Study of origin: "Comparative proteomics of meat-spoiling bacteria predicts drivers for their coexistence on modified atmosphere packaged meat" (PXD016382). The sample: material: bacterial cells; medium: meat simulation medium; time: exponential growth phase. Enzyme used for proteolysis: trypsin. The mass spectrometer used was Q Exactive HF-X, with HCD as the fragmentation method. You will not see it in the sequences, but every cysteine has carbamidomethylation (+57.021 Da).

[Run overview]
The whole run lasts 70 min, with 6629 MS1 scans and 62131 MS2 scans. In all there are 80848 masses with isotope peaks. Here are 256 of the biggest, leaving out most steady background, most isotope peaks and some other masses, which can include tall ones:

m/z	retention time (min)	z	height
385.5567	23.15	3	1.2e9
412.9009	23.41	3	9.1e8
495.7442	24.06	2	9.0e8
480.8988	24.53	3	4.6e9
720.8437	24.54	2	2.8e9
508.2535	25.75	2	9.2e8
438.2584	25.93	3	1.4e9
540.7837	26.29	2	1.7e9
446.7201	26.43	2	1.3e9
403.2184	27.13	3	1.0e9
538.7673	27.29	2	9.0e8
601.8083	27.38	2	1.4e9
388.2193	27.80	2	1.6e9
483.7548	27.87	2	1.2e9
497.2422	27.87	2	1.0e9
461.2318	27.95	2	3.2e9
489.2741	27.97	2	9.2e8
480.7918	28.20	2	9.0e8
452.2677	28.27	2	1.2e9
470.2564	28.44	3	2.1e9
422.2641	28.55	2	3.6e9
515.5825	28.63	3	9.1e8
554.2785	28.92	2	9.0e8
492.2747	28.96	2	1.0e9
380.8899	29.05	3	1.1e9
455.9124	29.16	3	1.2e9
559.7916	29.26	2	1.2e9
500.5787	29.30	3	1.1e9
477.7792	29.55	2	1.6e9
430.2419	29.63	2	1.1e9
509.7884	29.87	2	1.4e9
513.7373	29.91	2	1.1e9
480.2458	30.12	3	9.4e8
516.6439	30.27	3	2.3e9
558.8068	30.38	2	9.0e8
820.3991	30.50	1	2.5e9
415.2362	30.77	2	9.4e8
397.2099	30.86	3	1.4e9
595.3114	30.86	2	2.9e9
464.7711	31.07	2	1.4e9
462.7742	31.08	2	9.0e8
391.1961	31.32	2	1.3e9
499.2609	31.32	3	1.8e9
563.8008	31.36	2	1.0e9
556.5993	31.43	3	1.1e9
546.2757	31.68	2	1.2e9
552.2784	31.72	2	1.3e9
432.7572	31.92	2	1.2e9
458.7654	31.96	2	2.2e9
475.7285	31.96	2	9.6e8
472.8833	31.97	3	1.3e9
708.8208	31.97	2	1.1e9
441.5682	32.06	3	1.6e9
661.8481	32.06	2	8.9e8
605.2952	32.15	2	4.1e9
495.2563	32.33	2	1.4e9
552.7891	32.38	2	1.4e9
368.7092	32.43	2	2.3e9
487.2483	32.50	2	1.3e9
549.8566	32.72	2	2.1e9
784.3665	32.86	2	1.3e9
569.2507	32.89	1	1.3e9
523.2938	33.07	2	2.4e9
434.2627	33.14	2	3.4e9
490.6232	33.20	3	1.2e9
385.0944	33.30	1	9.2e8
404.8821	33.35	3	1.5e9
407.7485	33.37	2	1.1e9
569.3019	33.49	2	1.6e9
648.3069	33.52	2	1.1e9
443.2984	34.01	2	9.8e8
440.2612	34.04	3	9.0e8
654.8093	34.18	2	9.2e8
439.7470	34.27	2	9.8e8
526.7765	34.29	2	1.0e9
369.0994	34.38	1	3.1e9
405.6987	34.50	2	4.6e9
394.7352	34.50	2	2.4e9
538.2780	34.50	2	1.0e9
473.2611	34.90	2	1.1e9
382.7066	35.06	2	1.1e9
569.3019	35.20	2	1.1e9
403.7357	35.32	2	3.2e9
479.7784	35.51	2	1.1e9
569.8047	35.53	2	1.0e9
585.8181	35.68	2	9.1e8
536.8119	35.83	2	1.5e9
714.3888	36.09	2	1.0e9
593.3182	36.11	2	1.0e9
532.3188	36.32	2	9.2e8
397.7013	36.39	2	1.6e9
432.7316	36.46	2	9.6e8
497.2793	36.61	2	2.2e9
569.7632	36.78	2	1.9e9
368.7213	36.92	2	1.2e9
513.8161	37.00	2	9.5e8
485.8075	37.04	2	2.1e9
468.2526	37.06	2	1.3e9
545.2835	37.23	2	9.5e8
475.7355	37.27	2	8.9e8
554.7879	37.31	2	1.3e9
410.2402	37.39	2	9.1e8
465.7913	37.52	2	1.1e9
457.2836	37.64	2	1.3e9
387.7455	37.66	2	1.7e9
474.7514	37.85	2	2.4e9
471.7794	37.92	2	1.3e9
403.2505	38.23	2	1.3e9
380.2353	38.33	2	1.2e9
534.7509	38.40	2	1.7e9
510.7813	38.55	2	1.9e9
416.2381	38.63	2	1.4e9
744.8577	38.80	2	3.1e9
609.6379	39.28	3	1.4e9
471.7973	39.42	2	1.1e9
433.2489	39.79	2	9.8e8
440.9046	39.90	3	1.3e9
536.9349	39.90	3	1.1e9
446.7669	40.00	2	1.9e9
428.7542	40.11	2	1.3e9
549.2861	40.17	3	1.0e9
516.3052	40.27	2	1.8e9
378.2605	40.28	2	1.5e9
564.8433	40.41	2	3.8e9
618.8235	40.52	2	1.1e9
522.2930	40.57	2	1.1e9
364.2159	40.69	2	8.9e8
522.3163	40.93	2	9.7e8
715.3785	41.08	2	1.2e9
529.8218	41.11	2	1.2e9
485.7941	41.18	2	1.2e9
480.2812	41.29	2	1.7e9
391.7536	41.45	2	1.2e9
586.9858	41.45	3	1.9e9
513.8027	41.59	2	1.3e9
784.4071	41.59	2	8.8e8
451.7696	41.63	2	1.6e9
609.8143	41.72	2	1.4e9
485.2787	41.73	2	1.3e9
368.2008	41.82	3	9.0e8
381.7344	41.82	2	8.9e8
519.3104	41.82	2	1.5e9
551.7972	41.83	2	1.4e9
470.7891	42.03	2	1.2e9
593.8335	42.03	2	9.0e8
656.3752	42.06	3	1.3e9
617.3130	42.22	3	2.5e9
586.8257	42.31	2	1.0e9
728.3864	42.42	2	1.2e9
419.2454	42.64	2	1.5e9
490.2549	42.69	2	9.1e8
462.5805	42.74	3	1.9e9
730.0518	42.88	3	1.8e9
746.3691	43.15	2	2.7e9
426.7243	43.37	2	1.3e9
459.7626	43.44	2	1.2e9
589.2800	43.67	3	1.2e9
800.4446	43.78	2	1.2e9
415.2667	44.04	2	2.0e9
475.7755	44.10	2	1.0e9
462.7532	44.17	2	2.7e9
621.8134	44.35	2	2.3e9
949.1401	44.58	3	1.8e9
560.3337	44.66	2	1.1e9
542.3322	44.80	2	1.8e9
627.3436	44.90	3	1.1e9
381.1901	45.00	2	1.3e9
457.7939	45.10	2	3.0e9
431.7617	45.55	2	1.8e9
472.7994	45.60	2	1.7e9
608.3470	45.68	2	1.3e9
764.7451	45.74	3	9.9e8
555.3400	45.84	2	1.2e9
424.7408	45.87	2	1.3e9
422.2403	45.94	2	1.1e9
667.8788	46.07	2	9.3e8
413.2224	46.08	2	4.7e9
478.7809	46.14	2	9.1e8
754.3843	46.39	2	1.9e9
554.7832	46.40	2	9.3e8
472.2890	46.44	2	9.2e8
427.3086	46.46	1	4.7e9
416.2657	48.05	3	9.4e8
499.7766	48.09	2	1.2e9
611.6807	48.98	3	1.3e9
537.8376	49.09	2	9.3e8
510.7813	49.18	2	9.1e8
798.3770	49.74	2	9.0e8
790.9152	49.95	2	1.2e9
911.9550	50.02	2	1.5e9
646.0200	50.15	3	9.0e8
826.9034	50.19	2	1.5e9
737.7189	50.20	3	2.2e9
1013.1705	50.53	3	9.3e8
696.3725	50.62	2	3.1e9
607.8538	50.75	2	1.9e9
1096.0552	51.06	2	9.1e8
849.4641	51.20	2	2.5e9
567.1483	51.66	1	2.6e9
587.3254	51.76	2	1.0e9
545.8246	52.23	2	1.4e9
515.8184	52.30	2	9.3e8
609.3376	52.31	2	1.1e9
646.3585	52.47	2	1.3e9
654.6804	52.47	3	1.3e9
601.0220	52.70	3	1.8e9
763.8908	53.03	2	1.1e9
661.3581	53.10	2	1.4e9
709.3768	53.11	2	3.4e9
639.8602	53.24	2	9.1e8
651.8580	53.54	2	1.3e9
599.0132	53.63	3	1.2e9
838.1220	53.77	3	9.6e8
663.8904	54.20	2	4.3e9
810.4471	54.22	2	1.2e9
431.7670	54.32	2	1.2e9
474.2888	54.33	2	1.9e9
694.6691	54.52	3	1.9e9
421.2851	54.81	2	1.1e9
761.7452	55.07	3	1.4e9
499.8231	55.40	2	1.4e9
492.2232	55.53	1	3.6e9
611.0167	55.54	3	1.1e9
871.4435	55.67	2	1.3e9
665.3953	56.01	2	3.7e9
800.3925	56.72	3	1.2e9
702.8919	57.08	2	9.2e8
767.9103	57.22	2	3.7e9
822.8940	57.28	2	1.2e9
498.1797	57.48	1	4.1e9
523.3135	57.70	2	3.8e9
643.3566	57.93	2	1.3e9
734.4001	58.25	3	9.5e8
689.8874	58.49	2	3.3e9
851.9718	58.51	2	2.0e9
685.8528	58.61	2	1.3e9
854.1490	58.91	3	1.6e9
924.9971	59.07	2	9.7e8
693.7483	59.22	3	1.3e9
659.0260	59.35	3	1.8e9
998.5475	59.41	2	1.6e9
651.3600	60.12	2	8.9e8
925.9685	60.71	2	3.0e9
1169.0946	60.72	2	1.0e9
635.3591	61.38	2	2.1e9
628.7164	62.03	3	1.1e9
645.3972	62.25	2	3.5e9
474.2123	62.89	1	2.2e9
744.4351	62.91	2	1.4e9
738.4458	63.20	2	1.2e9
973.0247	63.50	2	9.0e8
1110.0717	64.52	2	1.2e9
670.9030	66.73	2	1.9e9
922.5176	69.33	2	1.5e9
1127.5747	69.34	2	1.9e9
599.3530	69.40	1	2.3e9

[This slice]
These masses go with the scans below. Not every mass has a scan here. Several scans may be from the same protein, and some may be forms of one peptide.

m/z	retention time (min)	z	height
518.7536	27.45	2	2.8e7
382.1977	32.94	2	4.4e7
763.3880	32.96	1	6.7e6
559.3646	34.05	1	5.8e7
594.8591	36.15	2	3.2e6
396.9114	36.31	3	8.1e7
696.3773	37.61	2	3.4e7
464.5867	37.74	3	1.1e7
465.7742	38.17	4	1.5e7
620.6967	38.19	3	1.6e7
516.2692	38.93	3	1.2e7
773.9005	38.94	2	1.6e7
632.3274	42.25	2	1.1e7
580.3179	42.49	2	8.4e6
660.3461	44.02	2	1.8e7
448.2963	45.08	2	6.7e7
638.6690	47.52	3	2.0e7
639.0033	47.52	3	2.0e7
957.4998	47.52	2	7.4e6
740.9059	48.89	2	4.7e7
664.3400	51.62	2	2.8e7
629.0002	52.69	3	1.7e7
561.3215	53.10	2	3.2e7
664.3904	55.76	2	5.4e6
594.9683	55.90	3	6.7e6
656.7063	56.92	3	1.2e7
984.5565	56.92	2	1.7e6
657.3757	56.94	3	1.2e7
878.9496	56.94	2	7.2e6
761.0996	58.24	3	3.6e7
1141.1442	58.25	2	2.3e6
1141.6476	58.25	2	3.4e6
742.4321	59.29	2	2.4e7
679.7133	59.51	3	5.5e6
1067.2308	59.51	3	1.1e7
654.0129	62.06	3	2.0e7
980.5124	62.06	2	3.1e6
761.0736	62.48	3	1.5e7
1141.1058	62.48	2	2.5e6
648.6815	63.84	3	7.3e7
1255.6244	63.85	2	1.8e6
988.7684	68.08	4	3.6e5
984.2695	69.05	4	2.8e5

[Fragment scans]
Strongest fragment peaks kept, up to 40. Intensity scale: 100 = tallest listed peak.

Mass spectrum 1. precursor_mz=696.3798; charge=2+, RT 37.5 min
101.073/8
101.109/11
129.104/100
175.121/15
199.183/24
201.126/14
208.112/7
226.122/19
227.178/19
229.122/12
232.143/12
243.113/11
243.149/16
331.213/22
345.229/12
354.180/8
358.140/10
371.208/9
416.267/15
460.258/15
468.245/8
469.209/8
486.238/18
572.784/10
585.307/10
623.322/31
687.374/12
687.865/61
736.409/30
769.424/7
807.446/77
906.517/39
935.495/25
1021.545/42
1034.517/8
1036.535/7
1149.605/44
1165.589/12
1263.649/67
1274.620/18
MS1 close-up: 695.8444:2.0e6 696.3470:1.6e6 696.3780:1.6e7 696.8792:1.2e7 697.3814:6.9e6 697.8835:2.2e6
Labelled peaks:
175.121,y1
232.143,y2
331.213,y3
460.258,y4
623.322,y5
736.409,y6
807.446,y7
906.517,y8
1021.545,y9
1149.605,y10
1263.649,y11
243.149,b2
371.208,b3
486.238,b4
585.307,b5
769.424,b7
226.122,b2-NH3
354.180,b3-NH3
469.209,b4-NH3
101.109,a1
687.374,p-H2O 2+
687.865,p-NH3 2+
201.126,internal-EV-CO
229.122,internal-EV
243.113,internal-NQ
358.140,internal-NQD
101.073,immonium Q
Best candidate: KNQDVALYEVGR
Assignment confidence: 99%

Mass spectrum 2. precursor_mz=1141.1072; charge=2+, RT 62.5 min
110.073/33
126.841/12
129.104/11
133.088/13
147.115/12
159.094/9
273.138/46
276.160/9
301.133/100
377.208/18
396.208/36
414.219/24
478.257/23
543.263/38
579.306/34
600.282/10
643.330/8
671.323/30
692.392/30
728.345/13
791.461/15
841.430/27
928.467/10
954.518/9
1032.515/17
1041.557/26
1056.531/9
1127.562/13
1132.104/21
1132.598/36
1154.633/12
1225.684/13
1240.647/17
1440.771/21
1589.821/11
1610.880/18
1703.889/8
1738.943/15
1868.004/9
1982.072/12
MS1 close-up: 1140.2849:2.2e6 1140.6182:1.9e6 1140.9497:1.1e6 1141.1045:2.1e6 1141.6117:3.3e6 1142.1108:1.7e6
Labelled peaks:
147.115,y1
276.160,y2
377.208,y3
478.257,y4
579.306,y5
692.392,y6
791.461,y7
954.518,y8
1041.557,y9
1225.684,y11
1440.771,y13
1610.880,y15
1738.943,y17
1868.004,y18
301.133,b2
414.219,b3
543.263,b4
600.282,b5
671.323,b6
728.345,b7
841.430,b8
928.467,b9
1056.531,b10
1127.562,b11
1240.647,b12
1589.821,b15
129.104,y1-H2O
396.208,b3-H2O
273.138,a2
643.330,a6
1132.104,p-H2O 2+
1132.598,p-NH3 2+
110.073,immonium H
Best candidate: HYLEGAGLSQAISYVLTTTEK
Assignment confidence: 99%

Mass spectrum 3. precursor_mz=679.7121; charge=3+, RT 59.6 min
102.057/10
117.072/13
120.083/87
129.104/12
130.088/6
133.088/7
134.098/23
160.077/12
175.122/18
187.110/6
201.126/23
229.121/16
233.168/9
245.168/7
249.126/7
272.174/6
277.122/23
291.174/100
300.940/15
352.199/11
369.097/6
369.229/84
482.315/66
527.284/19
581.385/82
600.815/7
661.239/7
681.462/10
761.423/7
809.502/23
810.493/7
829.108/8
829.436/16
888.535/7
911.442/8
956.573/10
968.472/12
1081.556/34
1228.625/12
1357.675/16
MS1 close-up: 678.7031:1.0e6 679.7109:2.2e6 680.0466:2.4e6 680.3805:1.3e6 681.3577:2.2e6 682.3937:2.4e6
Labelled peaks:
175.122,y1
272.174,y2
369.229,y3
482.315,y4
581.385,y5
809.502,y7
956.573,y8
911.442,b9
968.472,b10
1081.556,b11
1228.625,b12
1357.675,b13
352.199,y3-NH3
201.126,internal-EV-CO
229.121,internal-EV
249.126,internal-FE-CO
277.122,internal-FE
102.057,immonium E
120.083,immonium F
Best candidate: LGFGVNHADGLFEVVIPPR
Assignment confidence: 99%

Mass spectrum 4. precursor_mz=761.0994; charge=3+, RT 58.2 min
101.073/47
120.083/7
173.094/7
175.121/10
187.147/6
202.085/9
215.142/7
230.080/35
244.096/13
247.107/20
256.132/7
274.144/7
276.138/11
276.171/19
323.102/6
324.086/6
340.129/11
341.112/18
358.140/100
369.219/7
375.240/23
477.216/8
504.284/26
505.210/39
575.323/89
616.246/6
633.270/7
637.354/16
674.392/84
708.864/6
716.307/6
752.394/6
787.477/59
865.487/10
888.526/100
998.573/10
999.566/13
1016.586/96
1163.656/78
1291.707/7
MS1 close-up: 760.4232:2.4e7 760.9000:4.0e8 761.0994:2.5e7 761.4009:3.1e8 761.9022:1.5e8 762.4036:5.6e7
Labelled peaks:
175.121,y1
173.094,b2
274.144,b3
256.132,b3-H2O
369.219,b4-H2O
Best candidate: TATILVGETEIGYLGQIHPLR
Assignment confidence: 60%

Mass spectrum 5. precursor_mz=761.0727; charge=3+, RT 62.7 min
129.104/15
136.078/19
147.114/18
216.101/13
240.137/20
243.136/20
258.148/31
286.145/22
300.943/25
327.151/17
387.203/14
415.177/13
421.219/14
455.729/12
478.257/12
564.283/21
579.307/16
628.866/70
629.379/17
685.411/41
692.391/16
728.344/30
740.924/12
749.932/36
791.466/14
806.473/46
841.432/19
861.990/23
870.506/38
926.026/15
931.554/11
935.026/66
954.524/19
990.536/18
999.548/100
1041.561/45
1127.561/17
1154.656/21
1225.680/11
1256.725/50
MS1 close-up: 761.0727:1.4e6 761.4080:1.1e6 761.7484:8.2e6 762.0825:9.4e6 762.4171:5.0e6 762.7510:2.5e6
The same neutral mass as scan 2, at another charge and at about the same time. Recurring here: scan 2's y1, y4, y5, y6, y7, y8, y9 and y11.
Labelled peaks:
147.114,y1
478.257,y4
579.307,y5
692.391,y6
791.466,y7
954.524,y8
1041.561,y9
1154.656,y10
1225.680,y11
728.344,b7
841.432,b8
421.219,b8 2+
1127.561,b11
564.283,b11 2+
129.104,y1-H2O
258.148,y2-H2O
455.729,b9-H2O 2+
136.078,immonium Y
Best candidate: HYLEGAGLSQAISYVLTTTEK
Assignment confidence: 99%

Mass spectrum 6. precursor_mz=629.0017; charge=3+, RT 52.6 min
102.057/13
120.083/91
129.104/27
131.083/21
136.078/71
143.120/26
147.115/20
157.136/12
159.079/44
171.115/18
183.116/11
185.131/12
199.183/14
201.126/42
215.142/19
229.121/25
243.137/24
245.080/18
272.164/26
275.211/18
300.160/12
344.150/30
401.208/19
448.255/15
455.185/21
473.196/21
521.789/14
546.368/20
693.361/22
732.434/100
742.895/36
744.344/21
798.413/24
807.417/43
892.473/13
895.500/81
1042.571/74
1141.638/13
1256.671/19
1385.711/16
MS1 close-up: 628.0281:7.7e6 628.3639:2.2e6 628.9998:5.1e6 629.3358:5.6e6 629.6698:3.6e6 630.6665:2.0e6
Labelled peaks:
147.115,y1
275.211,y2
546.368,y5
732.434,y7
895.500,y8
448.255,y8 2+
1042.571,y9
521.789,y9 2+
1141.638,y10
1256.671,y11
1385.711,y12
693.361,y12 2+
742.895,y13 2+
807.417,y14 2+
892.473,y16 2+
159.079,b2
272.164,b3
401.208,b4
744.344,b7
129.104,y1-H2O
798.413,y14-H2O 2+
131.083,a2
143.120,internal-GI-CO
171.115,internal-GI
201.126,internal-EV-CO
215.142,internal-IE-CO
229.121,internal-EV
243.137,internal-IE
245.080,internal-ED
300.160,internal-GIE
344.150,internal-VED
473.196,internal-EVED
102.057,immonium E
120.083,immonium F
136.078,immonium Y
Best candidate: TGIEVEDVFYGETGLKK
Assignment confidence: 99%

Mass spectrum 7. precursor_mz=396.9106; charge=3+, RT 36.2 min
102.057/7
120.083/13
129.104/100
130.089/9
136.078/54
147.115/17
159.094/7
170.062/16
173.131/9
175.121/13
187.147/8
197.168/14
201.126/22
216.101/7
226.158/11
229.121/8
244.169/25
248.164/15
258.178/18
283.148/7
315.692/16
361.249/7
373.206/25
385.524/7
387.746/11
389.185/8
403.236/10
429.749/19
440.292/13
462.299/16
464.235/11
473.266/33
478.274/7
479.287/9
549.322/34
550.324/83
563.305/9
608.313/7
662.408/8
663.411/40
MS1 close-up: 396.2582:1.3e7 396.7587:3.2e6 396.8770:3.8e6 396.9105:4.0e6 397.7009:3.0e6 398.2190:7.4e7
Labelled peaks:
147.115,y1
244.169,y2
226.158,b2
440.292,b4
129.104,y1-H2O
130.089,y1-NH3
136.078,immonium Y
Best candidate: KPTIYQTIPK
Assignment confidence: 85%

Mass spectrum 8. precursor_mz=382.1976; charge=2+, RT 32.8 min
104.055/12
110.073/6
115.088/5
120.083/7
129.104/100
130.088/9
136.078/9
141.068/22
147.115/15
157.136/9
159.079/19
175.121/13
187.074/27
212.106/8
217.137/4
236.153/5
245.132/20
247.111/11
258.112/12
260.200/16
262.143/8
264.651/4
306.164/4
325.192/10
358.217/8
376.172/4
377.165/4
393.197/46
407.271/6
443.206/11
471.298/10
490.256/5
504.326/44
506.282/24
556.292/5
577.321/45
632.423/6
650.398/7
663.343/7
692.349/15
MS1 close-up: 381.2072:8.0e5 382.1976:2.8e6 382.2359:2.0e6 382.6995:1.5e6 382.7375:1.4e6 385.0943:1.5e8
Labelled peaks:
175.121,y1
306.164,y2
393.197,y3
506.282,y4
577.321,y5
692.349,y6
187.074,b2
258.112,b3
376.172,y3-NH3
245.132,y4-NH3 2+
159.079,a2
104.055,immonium M
Best candidate: ADALSMR
Assignment confidence: 99%

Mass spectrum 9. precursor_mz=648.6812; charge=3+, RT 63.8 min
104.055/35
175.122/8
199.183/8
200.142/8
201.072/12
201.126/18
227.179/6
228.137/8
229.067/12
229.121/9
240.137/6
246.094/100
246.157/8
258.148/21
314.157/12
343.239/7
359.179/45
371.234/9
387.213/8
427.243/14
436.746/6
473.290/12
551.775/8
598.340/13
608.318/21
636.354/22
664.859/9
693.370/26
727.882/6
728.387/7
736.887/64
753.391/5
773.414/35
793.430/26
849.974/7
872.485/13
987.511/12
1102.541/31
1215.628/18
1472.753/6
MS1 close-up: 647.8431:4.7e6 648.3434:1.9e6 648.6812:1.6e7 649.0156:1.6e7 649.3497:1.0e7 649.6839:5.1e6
Labelled peaks:
175.122,y1
246.157,y2
473.290,y4
636.354,y5
773.414,y6
387.213,y6 2+
872.485,y7
436.746,y7 2+
987.511,y8
1102.541,y9
551.775,y9 2+
1215.628,y10
608.318,y10 2+
664.859,y11 2+
693.370,y12 2+
736.887,y13 2+
793.430,y14 2+
849.974,y15 2+
246.094,b2
359.179,b3
727.882,y13-H2O 2+
229.067,b2-NH3
199.183,internal-LL-CO
200.142,internal-NL-CO
201.126,internal-LS
227.179,internal-LL
228.137,internal-NL
229.121,internal-LD
240.137,internal-LSG-H2O
258.148,internal-LSG
371.234,internal-LLSG
104.055,immonium M
728.387,y13-H2O 2+ isotope
Best candidate: MNLLSGLLDDVHYNIAR
Assignment confidence: 99%

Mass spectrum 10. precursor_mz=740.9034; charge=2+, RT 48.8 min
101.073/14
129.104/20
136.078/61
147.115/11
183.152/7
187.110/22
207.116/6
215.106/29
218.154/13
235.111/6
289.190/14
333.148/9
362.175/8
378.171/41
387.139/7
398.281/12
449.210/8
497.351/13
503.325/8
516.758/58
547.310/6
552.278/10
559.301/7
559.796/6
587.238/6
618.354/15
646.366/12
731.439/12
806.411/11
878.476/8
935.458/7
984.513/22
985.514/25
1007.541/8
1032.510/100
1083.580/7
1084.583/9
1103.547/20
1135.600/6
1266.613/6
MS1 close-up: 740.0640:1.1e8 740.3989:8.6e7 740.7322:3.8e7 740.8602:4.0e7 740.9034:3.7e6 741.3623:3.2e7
Labelled peaks:
147.115,y1
935.458,b8
136.078,immonium Y
Best candidate: IYGYNNLPSTLPK picked at isotope +1
Assignment confidence: 15%
Lower-ranked matches: IYGYNN[Deamidated]LPSTLPK (5%); KMAVGVISGYEAQK (5%); IYGYN[Deamidated]NLPSTLPK (5%)

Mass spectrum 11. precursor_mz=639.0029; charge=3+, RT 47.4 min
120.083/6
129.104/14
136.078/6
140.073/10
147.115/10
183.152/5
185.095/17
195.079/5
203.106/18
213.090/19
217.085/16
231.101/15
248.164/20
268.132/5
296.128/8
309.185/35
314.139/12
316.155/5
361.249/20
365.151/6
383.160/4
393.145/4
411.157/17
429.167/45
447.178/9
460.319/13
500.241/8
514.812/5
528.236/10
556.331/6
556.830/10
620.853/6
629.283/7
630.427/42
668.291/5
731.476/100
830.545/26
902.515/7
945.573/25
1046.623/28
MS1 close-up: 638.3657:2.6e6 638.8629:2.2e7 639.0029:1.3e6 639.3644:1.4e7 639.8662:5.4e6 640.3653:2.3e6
Labelled peaks:
147.115,y1
129.104,a2
120.083,immonium F
136.078,immonium Y
Best candidate: GVAYEVGAIYDQKPEFK picked at isotope +1
Assignment confidence: 30%

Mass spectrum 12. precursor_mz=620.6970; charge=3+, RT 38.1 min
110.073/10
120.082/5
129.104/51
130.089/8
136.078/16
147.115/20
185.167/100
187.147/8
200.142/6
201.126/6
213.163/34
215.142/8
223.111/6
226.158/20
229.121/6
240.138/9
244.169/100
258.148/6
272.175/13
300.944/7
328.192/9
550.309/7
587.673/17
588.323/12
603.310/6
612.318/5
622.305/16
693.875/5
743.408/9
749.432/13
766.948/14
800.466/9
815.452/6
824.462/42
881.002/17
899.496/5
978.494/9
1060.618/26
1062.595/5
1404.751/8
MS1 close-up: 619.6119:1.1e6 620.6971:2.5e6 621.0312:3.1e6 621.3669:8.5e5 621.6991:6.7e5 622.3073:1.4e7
Labelled peaks:
147.115,y1
244.169,y2
749.432,y6
1060.618,y9
766.948,y13 2+
824.462,y14 2+
881.002,y15 2+
587.673,y15 3+
213.163,b2
328.192,b3
800.466,b7
129.104,y1-H2O
130.089,y1-NH3
226.158,y2-H2O
815.452,y14-H2O 2+
743.408,b13-H2O 2+
185.167,a2
187.147,internal-TI-CO
201.126,internal-LD-CO
215.142,internal-TI
229.121,internal-LD
240.138,internal-EK-H2O
258.148,internal-EK
136.078,immonium Y
Best candidate: VLDSEKKPTIYQTIPK
Assignment confidence: 90%

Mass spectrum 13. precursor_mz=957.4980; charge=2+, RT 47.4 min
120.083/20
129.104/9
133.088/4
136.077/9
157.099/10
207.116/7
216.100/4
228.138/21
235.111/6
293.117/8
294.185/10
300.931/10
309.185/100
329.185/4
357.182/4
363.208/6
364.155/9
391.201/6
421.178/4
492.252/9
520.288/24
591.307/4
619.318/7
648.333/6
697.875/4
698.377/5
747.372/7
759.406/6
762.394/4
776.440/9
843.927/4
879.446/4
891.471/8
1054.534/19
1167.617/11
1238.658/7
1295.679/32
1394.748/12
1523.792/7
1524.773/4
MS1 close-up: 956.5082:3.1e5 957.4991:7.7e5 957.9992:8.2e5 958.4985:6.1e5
Labelled peaks:
294.185,y2
520.288,y4
776.440,y6
891.471,y7
1054.534,y8
1167.617,y9
1238.658,y10
1295.679,y11
648.333,y11 2+
1394.748,y12
697.875,y12 2+
1523.792,y13
762.394,y13 2+
843.927,y14 2+
879.446,y15 2+
157.099,b2
228.138,b3
391.201,b4
619.318,b6
747.372,b8
759.406,y6-NH3
129.104,a2
363.208,a4
207.116,internal-AY-CO
235.111,internal-AY
293.117,internal-YE
357.182,internal-EVGA
364.155,internal-AYE
120.083,immonium F
136.077,immonium Y
698.377,y12 2+ isotope
Best candidate: GVAYEVGAIYDQKPEFK
Assignment confidence: 99%

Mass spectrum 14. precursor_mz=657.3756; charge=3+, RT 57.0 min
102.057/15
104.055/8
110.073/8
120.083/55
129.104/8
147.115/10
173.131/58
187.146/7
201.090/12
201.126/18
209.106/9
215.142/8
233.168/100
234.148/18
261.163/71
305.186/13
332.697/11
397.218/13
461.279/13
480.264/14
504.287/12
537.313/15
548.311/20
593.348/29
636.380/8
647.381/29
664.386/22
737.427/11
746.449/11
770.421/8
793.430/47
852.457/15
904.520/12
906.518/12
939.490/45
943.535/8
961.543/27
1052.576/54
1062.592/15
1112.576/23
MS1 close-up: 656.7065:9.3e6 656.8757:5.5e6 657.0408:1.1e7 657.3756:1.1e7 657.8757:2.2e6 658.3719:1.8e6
Labelled peaks:
147.115,y1
234.148,y2
305.186,y3
461.279,y5
548.311,y6
647.381,y7
746.449,y8
904.520,y10
961.543,y11
1062.592,y12
209.106,b2
480.264,b5
593.348,b6
664.386,b7
332.697,b7 2+
793.430,b8
397.218,b8 2+
906.518,b9
504.287,b10 2+
129.104,y1-H2O
943.535,y11-H2O
102.057,immonium E
110.073,immonium H
Best candidate: HAASLIAELTGGTVVSGVASK picked at isotope +2
Assignment confidence: 99%

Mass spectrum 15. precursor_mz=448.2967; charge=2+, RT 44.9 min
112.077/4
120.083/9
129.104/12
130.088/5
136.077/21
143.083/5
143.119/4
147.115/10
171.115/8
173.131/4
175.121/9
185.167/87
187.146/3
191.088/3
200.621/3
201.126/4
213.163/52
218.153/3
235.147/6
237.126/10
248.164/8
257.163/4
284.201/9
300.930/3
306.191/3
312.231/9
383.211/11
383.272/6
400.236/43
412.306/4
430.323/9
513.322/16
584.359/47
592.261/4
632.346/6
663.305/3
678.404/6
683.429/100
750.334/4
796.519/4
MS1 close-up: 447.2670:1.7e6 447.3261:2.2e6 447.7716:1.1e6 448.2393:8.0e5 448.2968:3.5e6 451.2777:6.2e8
Labelled peaks:
175.121,y1
400.236,y4
200.621,y4 2+
513.322,y5
257.163,y5 2+
584.359,y6
683.429,y7
796.519,y8
213.163,b2
312.231,b3
383.272,b4
383.211,y4-NH3
185.167,a2
143.119,internal-VA-CO
171.115,internal-VA
284.201,internal-IVA
Best candidate: VIVALPGAR
Assignment confidence: 99%

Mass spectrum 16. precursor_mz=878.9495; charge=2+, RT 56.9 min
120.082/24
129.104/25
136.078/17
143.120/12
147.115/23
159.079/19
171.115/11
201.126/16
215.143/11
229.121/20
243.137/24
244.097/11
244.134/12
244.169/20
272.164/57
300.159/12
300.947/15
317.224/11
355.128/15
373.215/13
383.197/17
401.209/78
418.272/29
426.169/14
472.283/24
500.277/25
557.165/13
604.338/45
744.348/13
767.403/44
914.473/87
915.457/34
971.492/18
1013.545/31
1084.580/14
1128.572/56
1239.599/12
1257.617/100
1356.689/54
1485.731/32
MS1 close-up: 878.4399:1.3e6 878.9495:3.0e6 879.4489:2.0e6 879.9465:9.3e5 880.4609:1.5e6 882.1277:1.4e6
Relative to scan 6, the neutral mass is about 128.10 Da lighter. Shared peaks include that scan's b2, b3, b4, b7 and y1. Shifted by that mass: scan 6's y5 to 418.272 (y4 here), y7 to 604.338 (y6 here), y8 to 767.403 (y7 here), y9 to 914.473 (y8 here), y10 to 1013.545 (y9 here).
Labelled peaks:
147.115,y1
317.224,y3
418.272,y4
604.338,y6
767.403,y7
914.473,y8
1013.545,y9
1128.572,y10
1257.617,y11
1356.689,y12
1485.731,y13
159.079,b2
272.164,b3
401.209,b4
500.277,b5
744.348,b7
129.104,y1-H2O
1239.599,y11-H2O
383.197,b4-H2O
244.169,a3
373.215,a4
472.283,a5
143.120,internal-GI-CO
171.115,internal-GI
201.126,internal-EV-CO
215.143,internal-IE-CO
229.121,internal-EV
243.137,internal-IE
300.159,internal-GIE
120.082,immonium F
136.078,immonium Y
Best candidate: TGIEVEDVFYGETGLK
Assignment confidence: 99%

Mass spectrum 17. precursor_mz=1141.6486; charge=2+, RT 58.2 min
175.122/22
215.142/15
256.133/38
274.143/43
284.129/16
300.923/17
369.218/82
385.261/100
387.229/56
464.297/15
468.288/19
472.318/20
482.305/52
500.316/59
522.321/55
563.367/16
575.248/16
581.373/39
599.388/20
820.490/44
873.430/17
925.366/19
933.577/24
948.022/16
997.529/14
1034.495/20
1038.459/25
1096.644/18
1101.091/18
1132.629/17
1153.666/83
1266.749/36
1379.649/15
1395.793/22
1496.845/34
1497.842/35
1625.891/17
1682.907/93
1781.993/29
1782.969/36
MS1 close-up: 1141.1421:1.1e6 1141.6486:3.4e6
Labelled peaks:
175.122,y1
385.261,y3
522.321,y4
820.490,y7
933.577,y8
1096.644,y9
1153.666,y10
1266.749,y11
1395.793,y12
1496.845,y13
1625.891,y14
1682.907,y15
1781.993,y16
274.143,b3
387.229,b4
500.316,b5
599.388,b6
256.133,b3-H2O
369.218,b4-H2O
482.305,b5-H2O
581.373,b6-H2O
472.318,a5
1132.629,p-NH3 2+
215.142,internal-TI
1497.842,y13 isotope
Best candidate: TATILVGETEIGYLGQIHPLR picked at isotope +1
Assignment confidence: 99%

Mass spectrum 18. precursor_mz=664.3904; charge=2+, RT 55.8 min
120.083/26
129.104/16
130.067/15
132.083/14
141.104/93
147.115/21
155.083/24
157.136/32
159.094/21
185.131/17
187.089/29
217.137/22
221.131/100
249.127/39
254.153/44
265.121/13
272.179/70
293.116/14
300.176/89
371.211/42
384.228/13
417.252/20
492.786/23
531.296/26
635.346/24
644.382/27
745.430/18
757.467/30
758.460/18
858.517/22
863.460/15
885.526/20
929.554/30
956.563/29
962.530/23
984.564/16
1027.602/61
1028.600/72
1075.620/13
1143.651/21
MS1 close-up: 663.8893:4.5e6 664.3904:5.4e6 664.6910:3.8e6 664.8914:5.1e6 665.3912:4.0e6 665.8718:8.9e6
Labelled peaks:
417.252,y3
745.430,y6
858.517,y7
929.554,y8
1143.651,y10
185.131,b2
157.136,a2
Best candidate: AIDVALNITLER
Assignment confidence: 90%
Probably mixed in: LWAAQLINAAQK, charge 2, m/z 663.89; its peaks: y1 147.115, b2 300.176, b3 371.211, y5 531.296, y6 644.382, y7 757.467, y8 885.526, y9 956.563, y10 1027.602

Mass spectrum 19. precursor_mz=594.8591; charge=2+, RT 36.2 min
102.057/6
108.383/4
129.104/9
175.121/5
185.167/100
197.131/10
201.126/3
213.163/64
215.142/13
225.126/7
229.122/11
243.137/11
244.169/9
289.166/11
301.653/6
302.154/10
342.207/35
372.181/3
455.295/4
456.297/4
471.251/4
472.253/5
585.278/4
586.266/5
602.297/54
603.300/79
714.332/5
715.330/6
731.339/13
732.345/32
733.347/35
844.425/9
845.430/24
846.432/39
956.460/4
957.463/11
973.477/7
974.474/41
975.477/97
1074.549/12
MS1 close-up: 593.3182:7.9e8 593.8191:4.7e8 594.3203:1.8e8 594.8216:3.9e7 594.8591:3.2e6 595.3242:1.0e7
Labelled peaks:
244.169,y2
Best candidate: KPTIYQTIPK
Assignment confidence: 60%

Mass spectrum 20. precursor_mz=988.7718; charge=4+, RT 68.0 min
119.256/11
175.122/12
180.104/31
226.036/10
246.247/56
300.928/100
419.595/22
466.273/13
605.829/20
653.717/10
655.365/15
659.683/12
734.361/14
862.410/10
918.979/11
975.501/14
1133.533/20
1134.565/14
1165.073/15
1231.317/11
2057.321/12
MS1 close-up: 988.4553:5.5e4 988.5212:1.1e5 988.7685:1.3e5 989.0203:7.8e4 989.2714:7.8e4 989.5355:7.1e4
Labelled peaks:
175.122,y1
1133.533,y9
862.410,y14 2+
975.501,y16 2+
605.829,b11 2+
655.365,b12 2+
Best candidate: LM[Oxidation]NAGIRPINNVVDVTNYILLEYGQPLHAFDYDR picked at isotope +2
Assignment confidence: 45%
Lower-ranked matches: LM[Oxidation]NAGIRPINNVVDVTN[Deamidated]YILLEYGQPLHAFDYDR picked at isotope +1 (10%)
Either deamidation, or the instrument picked a heavier isotope.

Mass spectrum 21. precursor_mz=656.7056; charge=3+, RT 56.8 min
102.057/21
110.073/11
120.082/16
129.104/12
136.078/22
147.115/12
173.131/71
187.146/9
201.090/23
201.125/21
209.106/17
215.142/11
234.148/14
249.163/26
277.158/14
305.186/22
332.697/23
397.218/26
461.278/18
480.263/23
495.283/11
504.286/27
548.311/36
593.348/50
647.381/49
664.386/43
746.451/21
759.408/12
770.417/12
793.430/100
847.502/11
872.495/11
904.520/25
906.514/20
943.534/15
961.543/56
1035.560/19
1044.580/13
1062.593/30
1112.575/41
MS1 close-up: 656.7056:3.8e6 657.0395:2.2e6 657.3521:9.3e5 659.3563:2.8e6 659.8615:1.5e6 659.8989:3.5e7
Labelled peaks:
147.115,y1
234.148,y2
305.186,y3
461.278,y5
548.311,y6
647.381,y7
746.451,y8
847.502,y9
904.520,y10
961.543,y11
1062.593,y12
209.106,b2
480.263,b5
593.348,b6
664.386,b7
332.697,b7 2+
793.430,b8
397.218,b8 2+
906.514,b9
504.286,b10 2+
129.104,y1-H2O
943.534,y11-H2O
1044.580,y12-H2O
495.283,b10-H2O 2+
173.131,internal-SL-CO
187.146,internal-LT-CO
201.090,internal-AE
201.125,internal-SL
215.142,internal-LT
102.057,immonium E
110.073,immonium H
Best candidate: HAASLIAELTGGTVVSGVASK
Assignment confidence: 99%

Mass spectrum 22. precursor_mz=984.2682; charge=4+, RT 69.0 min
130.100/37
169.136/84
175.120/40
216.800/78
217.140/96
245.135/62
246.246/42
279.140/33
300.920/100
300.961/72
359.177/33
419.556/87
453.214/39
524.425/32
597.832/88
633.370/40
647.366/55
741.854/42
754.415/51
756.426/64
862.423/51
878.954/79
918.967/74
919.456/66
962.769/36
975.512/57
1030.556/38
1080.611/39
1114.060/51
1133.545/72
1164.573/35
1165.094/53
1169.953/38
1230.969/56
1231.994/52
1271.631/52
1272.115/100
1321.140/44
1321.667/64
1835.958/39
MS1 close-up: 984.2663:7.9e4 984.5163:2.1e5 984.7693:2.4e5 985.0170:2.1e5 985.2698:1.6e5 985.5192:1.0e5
Labelled peaks:
175.120,y1
453.214,y3
1133.545,y9
862.423,y14 2+
918.967,y15 2+
975.512,y16 2+
1114.060,y18 2+
1164.573,y19 2+
1271.631,y21 2+
245.135,b2
359.177,b3
756.426,b7
1080.611,b10
597.832,b11 2+
647.366,b12 2+
754.415,b14 2+
217.140,a2
Best candidate: LMNAGIRPINNVVDVTNYILLEYGQPLHAFDYDR
Assignment confidence: 90%

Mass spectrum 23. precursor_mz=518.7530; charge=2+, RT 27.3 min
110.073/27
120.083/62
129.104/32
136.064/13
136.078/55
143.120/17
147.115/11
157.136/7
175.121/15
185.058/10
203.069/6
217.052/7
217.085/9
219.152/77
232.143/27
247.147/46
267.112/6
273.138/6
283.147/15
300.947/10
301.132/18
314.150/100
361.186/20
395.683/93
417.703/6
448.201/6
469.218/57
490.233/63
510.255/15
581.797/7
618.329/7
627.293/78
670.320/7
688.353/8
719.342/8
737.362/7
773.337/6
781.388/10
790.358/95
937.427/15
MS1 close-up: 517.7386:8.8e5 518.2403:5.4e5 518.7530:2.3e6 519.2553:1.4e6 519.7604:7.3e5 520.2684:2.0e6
Labelled peaks:
175.121,y1
232.143,y2
361.186,y3
490.233,y4
627.293,y5
314.150,y5 2+
790.358,y6
395.683,y6 2+
937.427,y7
469.218,y7 2+
247.147,b2
773.337,y6-NH3
219.152,a2
267.112,internal-HE
273.138,internal-YH-CO
301.132,internal-YH
448.201,internal-FYH
110.073,immonium H
120.083,immonium F
136.078,immonium Y
Best candidate: VFYHEEGR
Assignment confidence: 99%

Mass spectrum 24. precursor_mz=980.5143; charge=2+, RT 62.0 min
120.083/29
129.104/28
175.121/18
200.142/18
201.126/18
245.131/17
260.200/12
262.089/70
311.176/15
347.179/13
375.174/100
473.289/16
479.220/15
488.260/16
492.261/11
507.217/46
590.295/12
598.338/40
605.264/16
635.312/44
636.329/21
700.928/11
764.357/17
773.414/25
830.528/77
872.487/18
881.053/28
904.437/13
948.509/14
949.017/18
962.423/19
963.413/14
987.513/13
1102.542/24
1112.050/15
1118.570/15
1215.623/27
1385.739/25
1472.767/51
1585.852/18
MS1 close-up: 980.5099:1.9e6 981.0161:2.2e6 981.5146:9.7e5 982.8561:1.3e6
Relative to scan 9, this peptide measures about 15.99 Da heavier. Shared peaks include that scan's y1, y4, y6, y7, y8, y9 and y10. Shifted by that mass: scan 9's b2 to 262.089, b3 to 375.174.
Labelled peaks:
175.121,y1
473.289,y4
773.414,y6
872.487,y7
987.513,y8
1102.542,y9
1215.623,y10
1385.739,y12
1472.767,y13
1585.852,y14
262.089,b2
375.174,b3
488.260,b4
311.176,b3-CH4SO
347.179,a3
948.509,p-CH4SO 2+
201.126,internal-LS
949.017,p-CH4SO 2+ isotope
Best candidate: M[Oxidation]NLLSGLLDDVHYNIAR
Assignment confidence: 99%

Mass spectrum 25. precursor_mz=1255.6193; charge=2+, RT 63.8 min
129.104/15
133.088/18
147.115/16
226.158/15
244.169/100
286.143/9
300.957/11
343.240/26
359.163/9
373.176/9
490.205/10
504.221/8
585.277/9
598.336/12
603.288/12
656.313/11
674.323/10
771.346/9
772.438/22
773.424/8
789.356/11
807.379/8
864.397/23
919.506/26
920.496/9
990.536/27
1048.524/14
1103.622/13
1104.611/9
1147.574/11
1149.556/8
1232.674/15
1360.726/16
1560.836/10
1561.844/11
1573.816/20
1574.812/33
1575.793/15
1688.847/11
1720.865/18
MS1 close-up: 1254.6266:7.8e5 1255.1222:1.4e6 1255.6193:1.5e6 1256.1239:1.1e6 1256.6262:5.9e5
Labelled peaks:
147.115,y1
244.169,y2
343.240,y3
919.506,y8
990.536,y9
1103.622,y10
1232.674,y11
1360.726,y12
1560.836,y14
1720.865,y15
286.143,b3
373.176,b4
789.356,b8
129.104,y1-H2O
226.158,y2-H2O
771.346,b8-H2O
359.163,internal-VSN[Deamidated]G
1561.844,y14 isotope
Best candidate: GEVSN[Deamidated]GMICSLQELAFSENVVPK picked at isotope +1
Assignment confidence: 90%

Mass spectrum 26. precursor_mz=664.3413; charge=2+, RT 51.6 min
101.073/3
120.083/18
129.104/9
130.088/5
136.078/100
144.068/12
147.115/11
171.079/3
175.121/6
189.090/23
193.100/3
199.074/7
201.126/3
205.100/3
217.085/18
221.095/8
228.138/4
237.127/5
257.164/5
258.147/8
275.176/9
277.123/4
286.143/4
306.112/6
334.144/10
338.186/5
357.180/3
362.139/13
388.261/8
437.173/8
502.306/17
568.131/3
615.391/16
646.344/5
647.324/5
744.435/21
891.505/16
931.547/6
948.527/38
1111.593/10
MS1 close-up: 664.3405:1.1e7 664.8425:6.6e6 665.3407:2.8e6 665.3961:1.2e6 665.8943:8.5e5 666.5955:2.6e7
Labelled peaks:
147.115,y1
275.176,y2
388.261,y3
502.306,y4
615.391,y5
744.435,y6
891.505,y7
948.527,y8
1111.593,y9
217.085,b2
437.173,b4
129.104,y1-H2O
130.088,y1-NH3
257.164,y2-H2O
258.147,y2-NH3
199.074,b2-H2O
362.139,b3-H2O
189.090,a2
193.100,internal-YG-CO
205.100,internal-GF
221.095,internal-YG
228.138,internal-IN
277.123,internal-FE
334.144,internal-GFE
357.180,internal-EIN
101.073,immonium Q
120.083,immonium F
136.078,immonium Y
Best candidate: DTYGFEINLQK
Assignment confidence: 99%

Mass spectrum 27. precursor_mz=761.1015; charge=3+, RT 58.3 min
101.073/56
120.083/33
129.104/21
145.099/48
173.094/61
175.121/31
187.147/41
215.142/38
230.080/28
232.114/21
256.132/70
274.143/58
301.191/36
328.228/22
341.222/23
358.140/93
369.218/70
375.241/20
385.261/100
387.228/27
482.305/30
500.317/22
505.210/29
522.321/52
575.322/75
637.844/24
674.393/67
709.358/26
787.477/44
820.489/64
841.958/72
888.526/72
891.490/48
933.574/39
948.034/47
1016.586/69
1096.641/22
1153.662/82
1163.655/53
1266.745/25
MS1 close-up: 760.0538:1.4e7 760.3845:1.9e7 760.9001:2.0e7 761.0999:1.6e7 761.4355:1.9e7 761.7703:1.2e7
Labelled peaks:
175.121,y1
385.261,y3
522.321,y4
820.489,y7
933.574,y8
1096.641,y9
1153.662,y10
1266.745,y11
841.958,y15 2+
891.490,y16 2+
948.034,y17 2+
173.094,b2
274.143,b3
387.228,b4
500.317,b5
256.132,b3-H2O
369.218,b4-H2O
482.305,b5-H2O
145.099,a2
187.147,internal-TI-CO
215.142,internal-TI
328.228,internal-TIL
101.073,immonium Q
Best candidate: TATILVGETEIGYLGQIHPLR
Assignment confidence: 99%
Probably mixed in: NDQFQTLVAEVTR, charge 2, m/z 760.90; its peaks: b2 230.080, b3 358.140, y3 375.241, b4 505.210, y5 575.322, y6 674.393, y7 787.477, y8 888.526, y9 1016.586, y10 1163.655

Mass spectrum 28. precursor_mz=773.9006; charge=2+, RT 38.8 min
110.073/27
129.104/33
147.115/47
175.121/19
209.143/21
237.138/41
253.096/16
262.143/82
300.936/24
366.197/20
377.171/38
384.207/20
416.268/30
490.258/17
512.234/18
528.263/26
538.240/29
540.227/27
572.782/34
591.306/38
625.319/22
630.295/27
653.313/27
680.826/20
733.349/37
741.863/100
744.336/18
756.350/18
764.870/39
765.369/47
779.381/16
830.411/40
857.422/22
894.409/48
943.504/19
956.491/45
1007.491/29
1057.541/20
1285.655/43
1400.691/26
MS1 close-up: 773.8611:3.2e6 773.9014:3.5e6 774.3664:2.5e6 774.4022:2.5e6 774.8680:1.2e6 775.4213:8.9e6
Labelled peaks:
147.115,y1
262.143,y2
377.171,y3
490.258,y4
591.306,y5
744.336,b7
857.422,b8
956.491,b9
1057.541,b10
1285.655,b12
1400.691,b13
129.104,y1-H2O
Best candidate: RGNTGEELVTLDDK
Assignment confidence: 99%
Probably mixed in: WTDHIDTM[Oxidation]DQLR, charge 2, m/z 773.86; its peaks: y1 175.121, y3 416.268, b4 540.227, b5 653.313, y6 779.381, y7 894.409, y8 1007.491

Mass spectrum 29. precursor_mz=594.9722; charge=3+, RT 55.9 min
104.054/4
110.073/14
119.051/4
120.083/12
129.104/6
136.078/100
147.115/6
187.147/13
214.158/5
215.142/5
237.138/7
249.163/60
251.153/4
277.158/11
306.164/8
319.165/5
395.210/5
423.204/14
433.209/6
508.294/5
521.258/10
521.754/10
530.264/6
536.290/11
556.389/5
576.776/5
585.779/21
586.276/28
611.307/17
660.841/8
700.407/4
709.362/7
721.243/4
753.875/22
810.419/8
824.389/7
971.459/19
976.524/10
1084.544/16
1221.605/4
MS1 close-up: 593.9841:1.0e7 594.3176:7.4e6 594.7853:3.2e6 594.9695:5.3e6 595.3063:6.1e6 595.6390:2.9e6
Labelled peaks:
147.115,y1
319.165,y3
433.209,y4
709.362,y6
824.389,y7
971.459,y8
1084.544,y9
1221.605,y10
611.307,y10 2+
660.841,y11 2+
753.875,y13 2+
810.419,y14 2+
277.158,b2
129.104,y1-H2O
249.163,a2
237.138,internal-VH
251.153,internal-HL
423.204,internal-ADVH
110.073,immonium H
120.083,immonium F
136.078,immonium Y
Best candidate: YLADVHLFDIYNGDK
Assignment confidence: 99%

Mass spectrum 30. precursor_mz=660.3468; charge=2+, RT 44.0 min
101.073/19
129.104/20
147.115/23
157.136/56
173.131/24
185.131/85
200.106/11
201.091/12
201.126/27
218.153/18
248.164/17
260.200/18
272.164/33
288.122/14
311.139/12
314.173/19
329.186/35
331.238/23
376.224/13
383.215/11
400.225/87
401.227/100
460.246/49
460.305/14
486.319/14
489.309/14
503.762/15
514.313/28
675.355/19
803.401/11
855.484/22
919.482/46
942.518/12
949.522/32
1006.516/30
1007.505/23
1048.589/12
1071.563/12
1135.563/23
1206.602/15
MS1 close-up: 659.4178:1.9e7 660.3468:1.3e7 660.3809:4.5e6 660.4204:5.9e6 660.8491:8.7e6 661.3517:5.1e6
Labelled peaks:
147.115,y1
248.164,y2
376.224,y3
489.309,y4
919.482,y7
460.246,y7 2+
1006.516,y8
503.762,y8 2+
1135.563,y9
1206.602,y10
185.131,b2
314.173,b3
129.104,y1-H2O
855.484,y7-CH4SO
942.518,y8-CH4SO
1071.563,y9-CH4SO
157.136,a2
201.091,internal-AE
288.122,internal-AES
101.073,immonium Q
Best candidate: IAESPM[Oxidation]WLQTK
Assignment confidence: 99%

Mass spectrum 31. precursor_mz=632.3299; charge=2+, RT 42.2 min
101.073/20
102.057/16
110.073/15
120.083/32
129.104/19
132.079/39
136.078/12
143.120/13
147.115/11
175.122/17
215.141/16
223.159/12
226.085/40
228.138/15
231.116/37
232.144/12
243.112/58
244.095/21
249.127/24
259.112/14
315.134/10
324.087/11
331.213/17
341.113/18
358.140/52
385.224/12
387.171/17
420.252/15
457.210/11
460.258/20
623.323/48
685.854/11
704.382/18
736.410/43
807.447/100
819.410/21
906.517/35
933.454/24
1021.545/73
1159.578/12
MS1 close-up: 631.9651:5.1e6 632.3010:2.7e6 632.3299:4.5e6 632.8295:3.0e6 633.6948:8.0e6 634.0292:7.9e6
Against scan 1, the neutral mass is about 128.10 Da lighter. Shared peaks include scan 1's y2, y3, y4, y5, y6, y7, y8 and y9. Moved by the same mass: that scan's b3 to 243.112 (b2 here), b4 to 358.140 (b3 here), b5 to 457.210 (b4 here).
Labelled peaks:
175.122,y1
232.144,y2
331.213,y3
460.258,y4
623.323,y5
736.410,y6
807.447,y7
906.517,y8
1021.545,y9
243.112,b2
358.140,b3
457.210,b4
226.085,b2-NH3
341.113,b3-NH3
244.095,internal-QD
101.073,immonium Q
102.057,immonium E
136.078,immonium Y
Best candidate: NQDVALYEVGR
Assignment confidence: 99%

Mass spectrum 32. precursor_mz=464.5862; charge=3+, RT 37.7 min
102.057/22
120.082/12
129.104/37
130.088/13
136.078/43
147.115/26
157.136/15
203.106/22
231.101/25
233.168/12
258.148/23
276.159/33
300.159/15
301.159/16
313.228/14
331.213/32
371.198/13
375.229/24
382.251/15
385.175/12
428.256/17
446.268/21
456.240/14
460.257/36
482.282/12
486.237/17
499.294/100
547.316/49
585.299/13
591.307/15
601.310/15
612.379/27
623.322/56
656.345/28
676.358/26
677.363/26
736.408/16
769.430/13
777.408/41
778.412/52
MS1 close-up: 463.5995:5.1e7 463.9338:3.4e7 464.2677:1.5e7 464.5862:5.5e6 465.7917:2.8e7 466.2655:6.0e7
The same neutral mass as scan 1, in a different charge state and at about the same time. Recurring here: scan 1's b4, b7, y3, y4, y5 and y6.
Labelled peaks:
331.213,y3
460.257,y4
623.322,y5
736.408,y6
486.237,b4
656.345,b6
769.430,b7
102.057,immonium E
136.078,immonium Y
Best candidate: KNQDVALYEVGR
Assignment confidence: 99%
Probably mixed in: KAIDAITETAVEK, charge 3, m/z 463.60; its peaks: y1 147.115, y2 276.159, b3 313.228, y3 375.229, b4 428.256, y4 446.268, b5 499.294, y5 547.316, b6 612.379, y6 676.358, y7 777.408

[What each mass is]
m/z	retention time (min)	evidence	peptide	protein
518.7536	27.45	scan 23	VFYHEEGR	pheT
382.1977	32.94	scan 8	ADALSMR	pheT
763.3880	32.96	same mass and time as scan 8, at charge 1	ADALSMR	pheT
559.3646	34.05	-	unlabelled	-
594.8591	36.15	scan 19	KPTIYQTIPK (uncertain)	pheT, if the peptide is right
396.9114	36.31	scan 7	KPTIYQTIPK	pheT
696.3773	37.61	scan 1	KNQDVALYEVGR	pheT
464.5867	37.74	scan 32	KNQDVALYEVGR	pheT
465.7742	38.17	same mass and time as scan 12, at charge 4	VLDSEKKPTIYQTIPK	pheT
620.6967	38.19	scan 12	VLDSEKKPTIYQTIPK	pheT
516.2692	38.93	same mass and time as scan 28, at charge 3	RGNTGEELVTLDDK	pheT
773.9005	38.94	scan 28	RGNTGEELVTLDDK	pheT
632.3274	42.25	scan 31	NQDVALYEVGR	pheT
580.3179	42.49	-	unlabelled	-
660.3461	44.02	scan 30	IAESPM[Oxidation]WLQTK	pheT
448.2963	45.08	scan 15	VIVALPGAR	pheT
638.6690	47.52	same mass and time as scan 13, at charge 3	GVAYEVGAIYDQKPEFK	pheT
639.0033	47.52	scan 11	GVAYEVGAIYDQKPEFK picked at isotope +1 (only a guess)	pheT, if the peptide is right
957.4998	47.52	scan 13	GVAYEVGAIYDQKPEFK	pheT
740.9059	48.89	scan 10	IYGYNNLPSTLPK picked at isotope +1 (only a guess)	pheT, if the peptide is right
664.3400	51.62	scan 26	DTYGFEINLQK	pheT
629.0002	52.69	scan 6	TGIEVEDVFYGETGLKK	pheT
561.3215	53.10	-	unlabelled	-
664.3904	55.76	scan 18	AIDVALNITLER	pheT
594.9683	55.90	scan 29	YLADVHLFDIYNGDK	pheT
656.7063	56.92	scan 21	HAASLIAELTGGTVVSGVASK	pheT
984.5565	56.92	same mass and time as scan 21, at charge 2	HAASLIAELTGGTVVSGVASK	pheT
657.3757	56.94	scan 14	HAASLIAELTGGTVVSGVASK picked at isotope +2	pheT
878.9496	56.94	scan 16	TGIEVEDVFYGETGLK	pheT
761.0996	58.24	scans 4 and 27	TATILVGETEIGYLGQIHPLR	pheT
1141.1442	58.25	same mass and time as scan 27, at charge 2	TATILVGETEIGYLGQIHPLR	pheT
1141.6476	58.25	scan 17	TATILVGETEIGYLGQIHPLR picked at isotope +1	pheT
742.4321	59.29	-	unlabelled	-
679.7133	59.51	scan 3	LGFGVNHADGLFEVVIPPR	pheT
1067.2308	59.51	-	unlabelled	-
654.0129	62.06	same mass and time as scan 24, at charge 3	M[Oxidation]NLLSGLLDDVHYNIAR	pheT
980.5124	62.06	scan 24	M[Oxidation]NLLSGLLDDVHYNIAR	pheT
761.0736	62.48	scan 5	HYLEGAGLSQAISYVLTTTEK	pheT
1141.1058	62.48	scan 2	HYLEGAGLSQAISYVLTTTEK	pheT
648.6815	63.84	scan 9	MNLLSGLLDDVHYNIAR	pheT
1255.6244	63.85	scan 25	GEVSN[Deamidated]GMICSLQELAFSENVVPK picked at isotope +1	pheT
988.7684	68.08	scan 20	LM[Oxidation]NAGIRPINNVVDVTNYILLEYGQPLHAFDYDR picked at isotope +2 (only a guess)	pheT, if the peptide is right
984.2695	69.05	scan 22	LMNAGIRPINNVVDVTNYILLEYGQPLHAFDYDR	pheT

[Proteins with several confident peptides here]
- Scans 1, 2, 3, 5, 6, 7, 8, 9, 12, 13, 14, 15, 16, 17, 18, 21, 22, 23, 24, 25, 26, 27, 28, 29, 30, 31 and 32: 22 peptides of Phenylalanine--tRNA ligase beta subunit (pheT, A0AAW9K3W0). These scans cover residues 29-45, 91-99, 113-135, 174-197, 236-280, 290-303, 385-405, 410-421, 442-460, 509-529, 556-592, 659-679, 687-713 and 745-759 of its 805 residues. Scans 4, 10, 11, 19 and 20 may belong here too.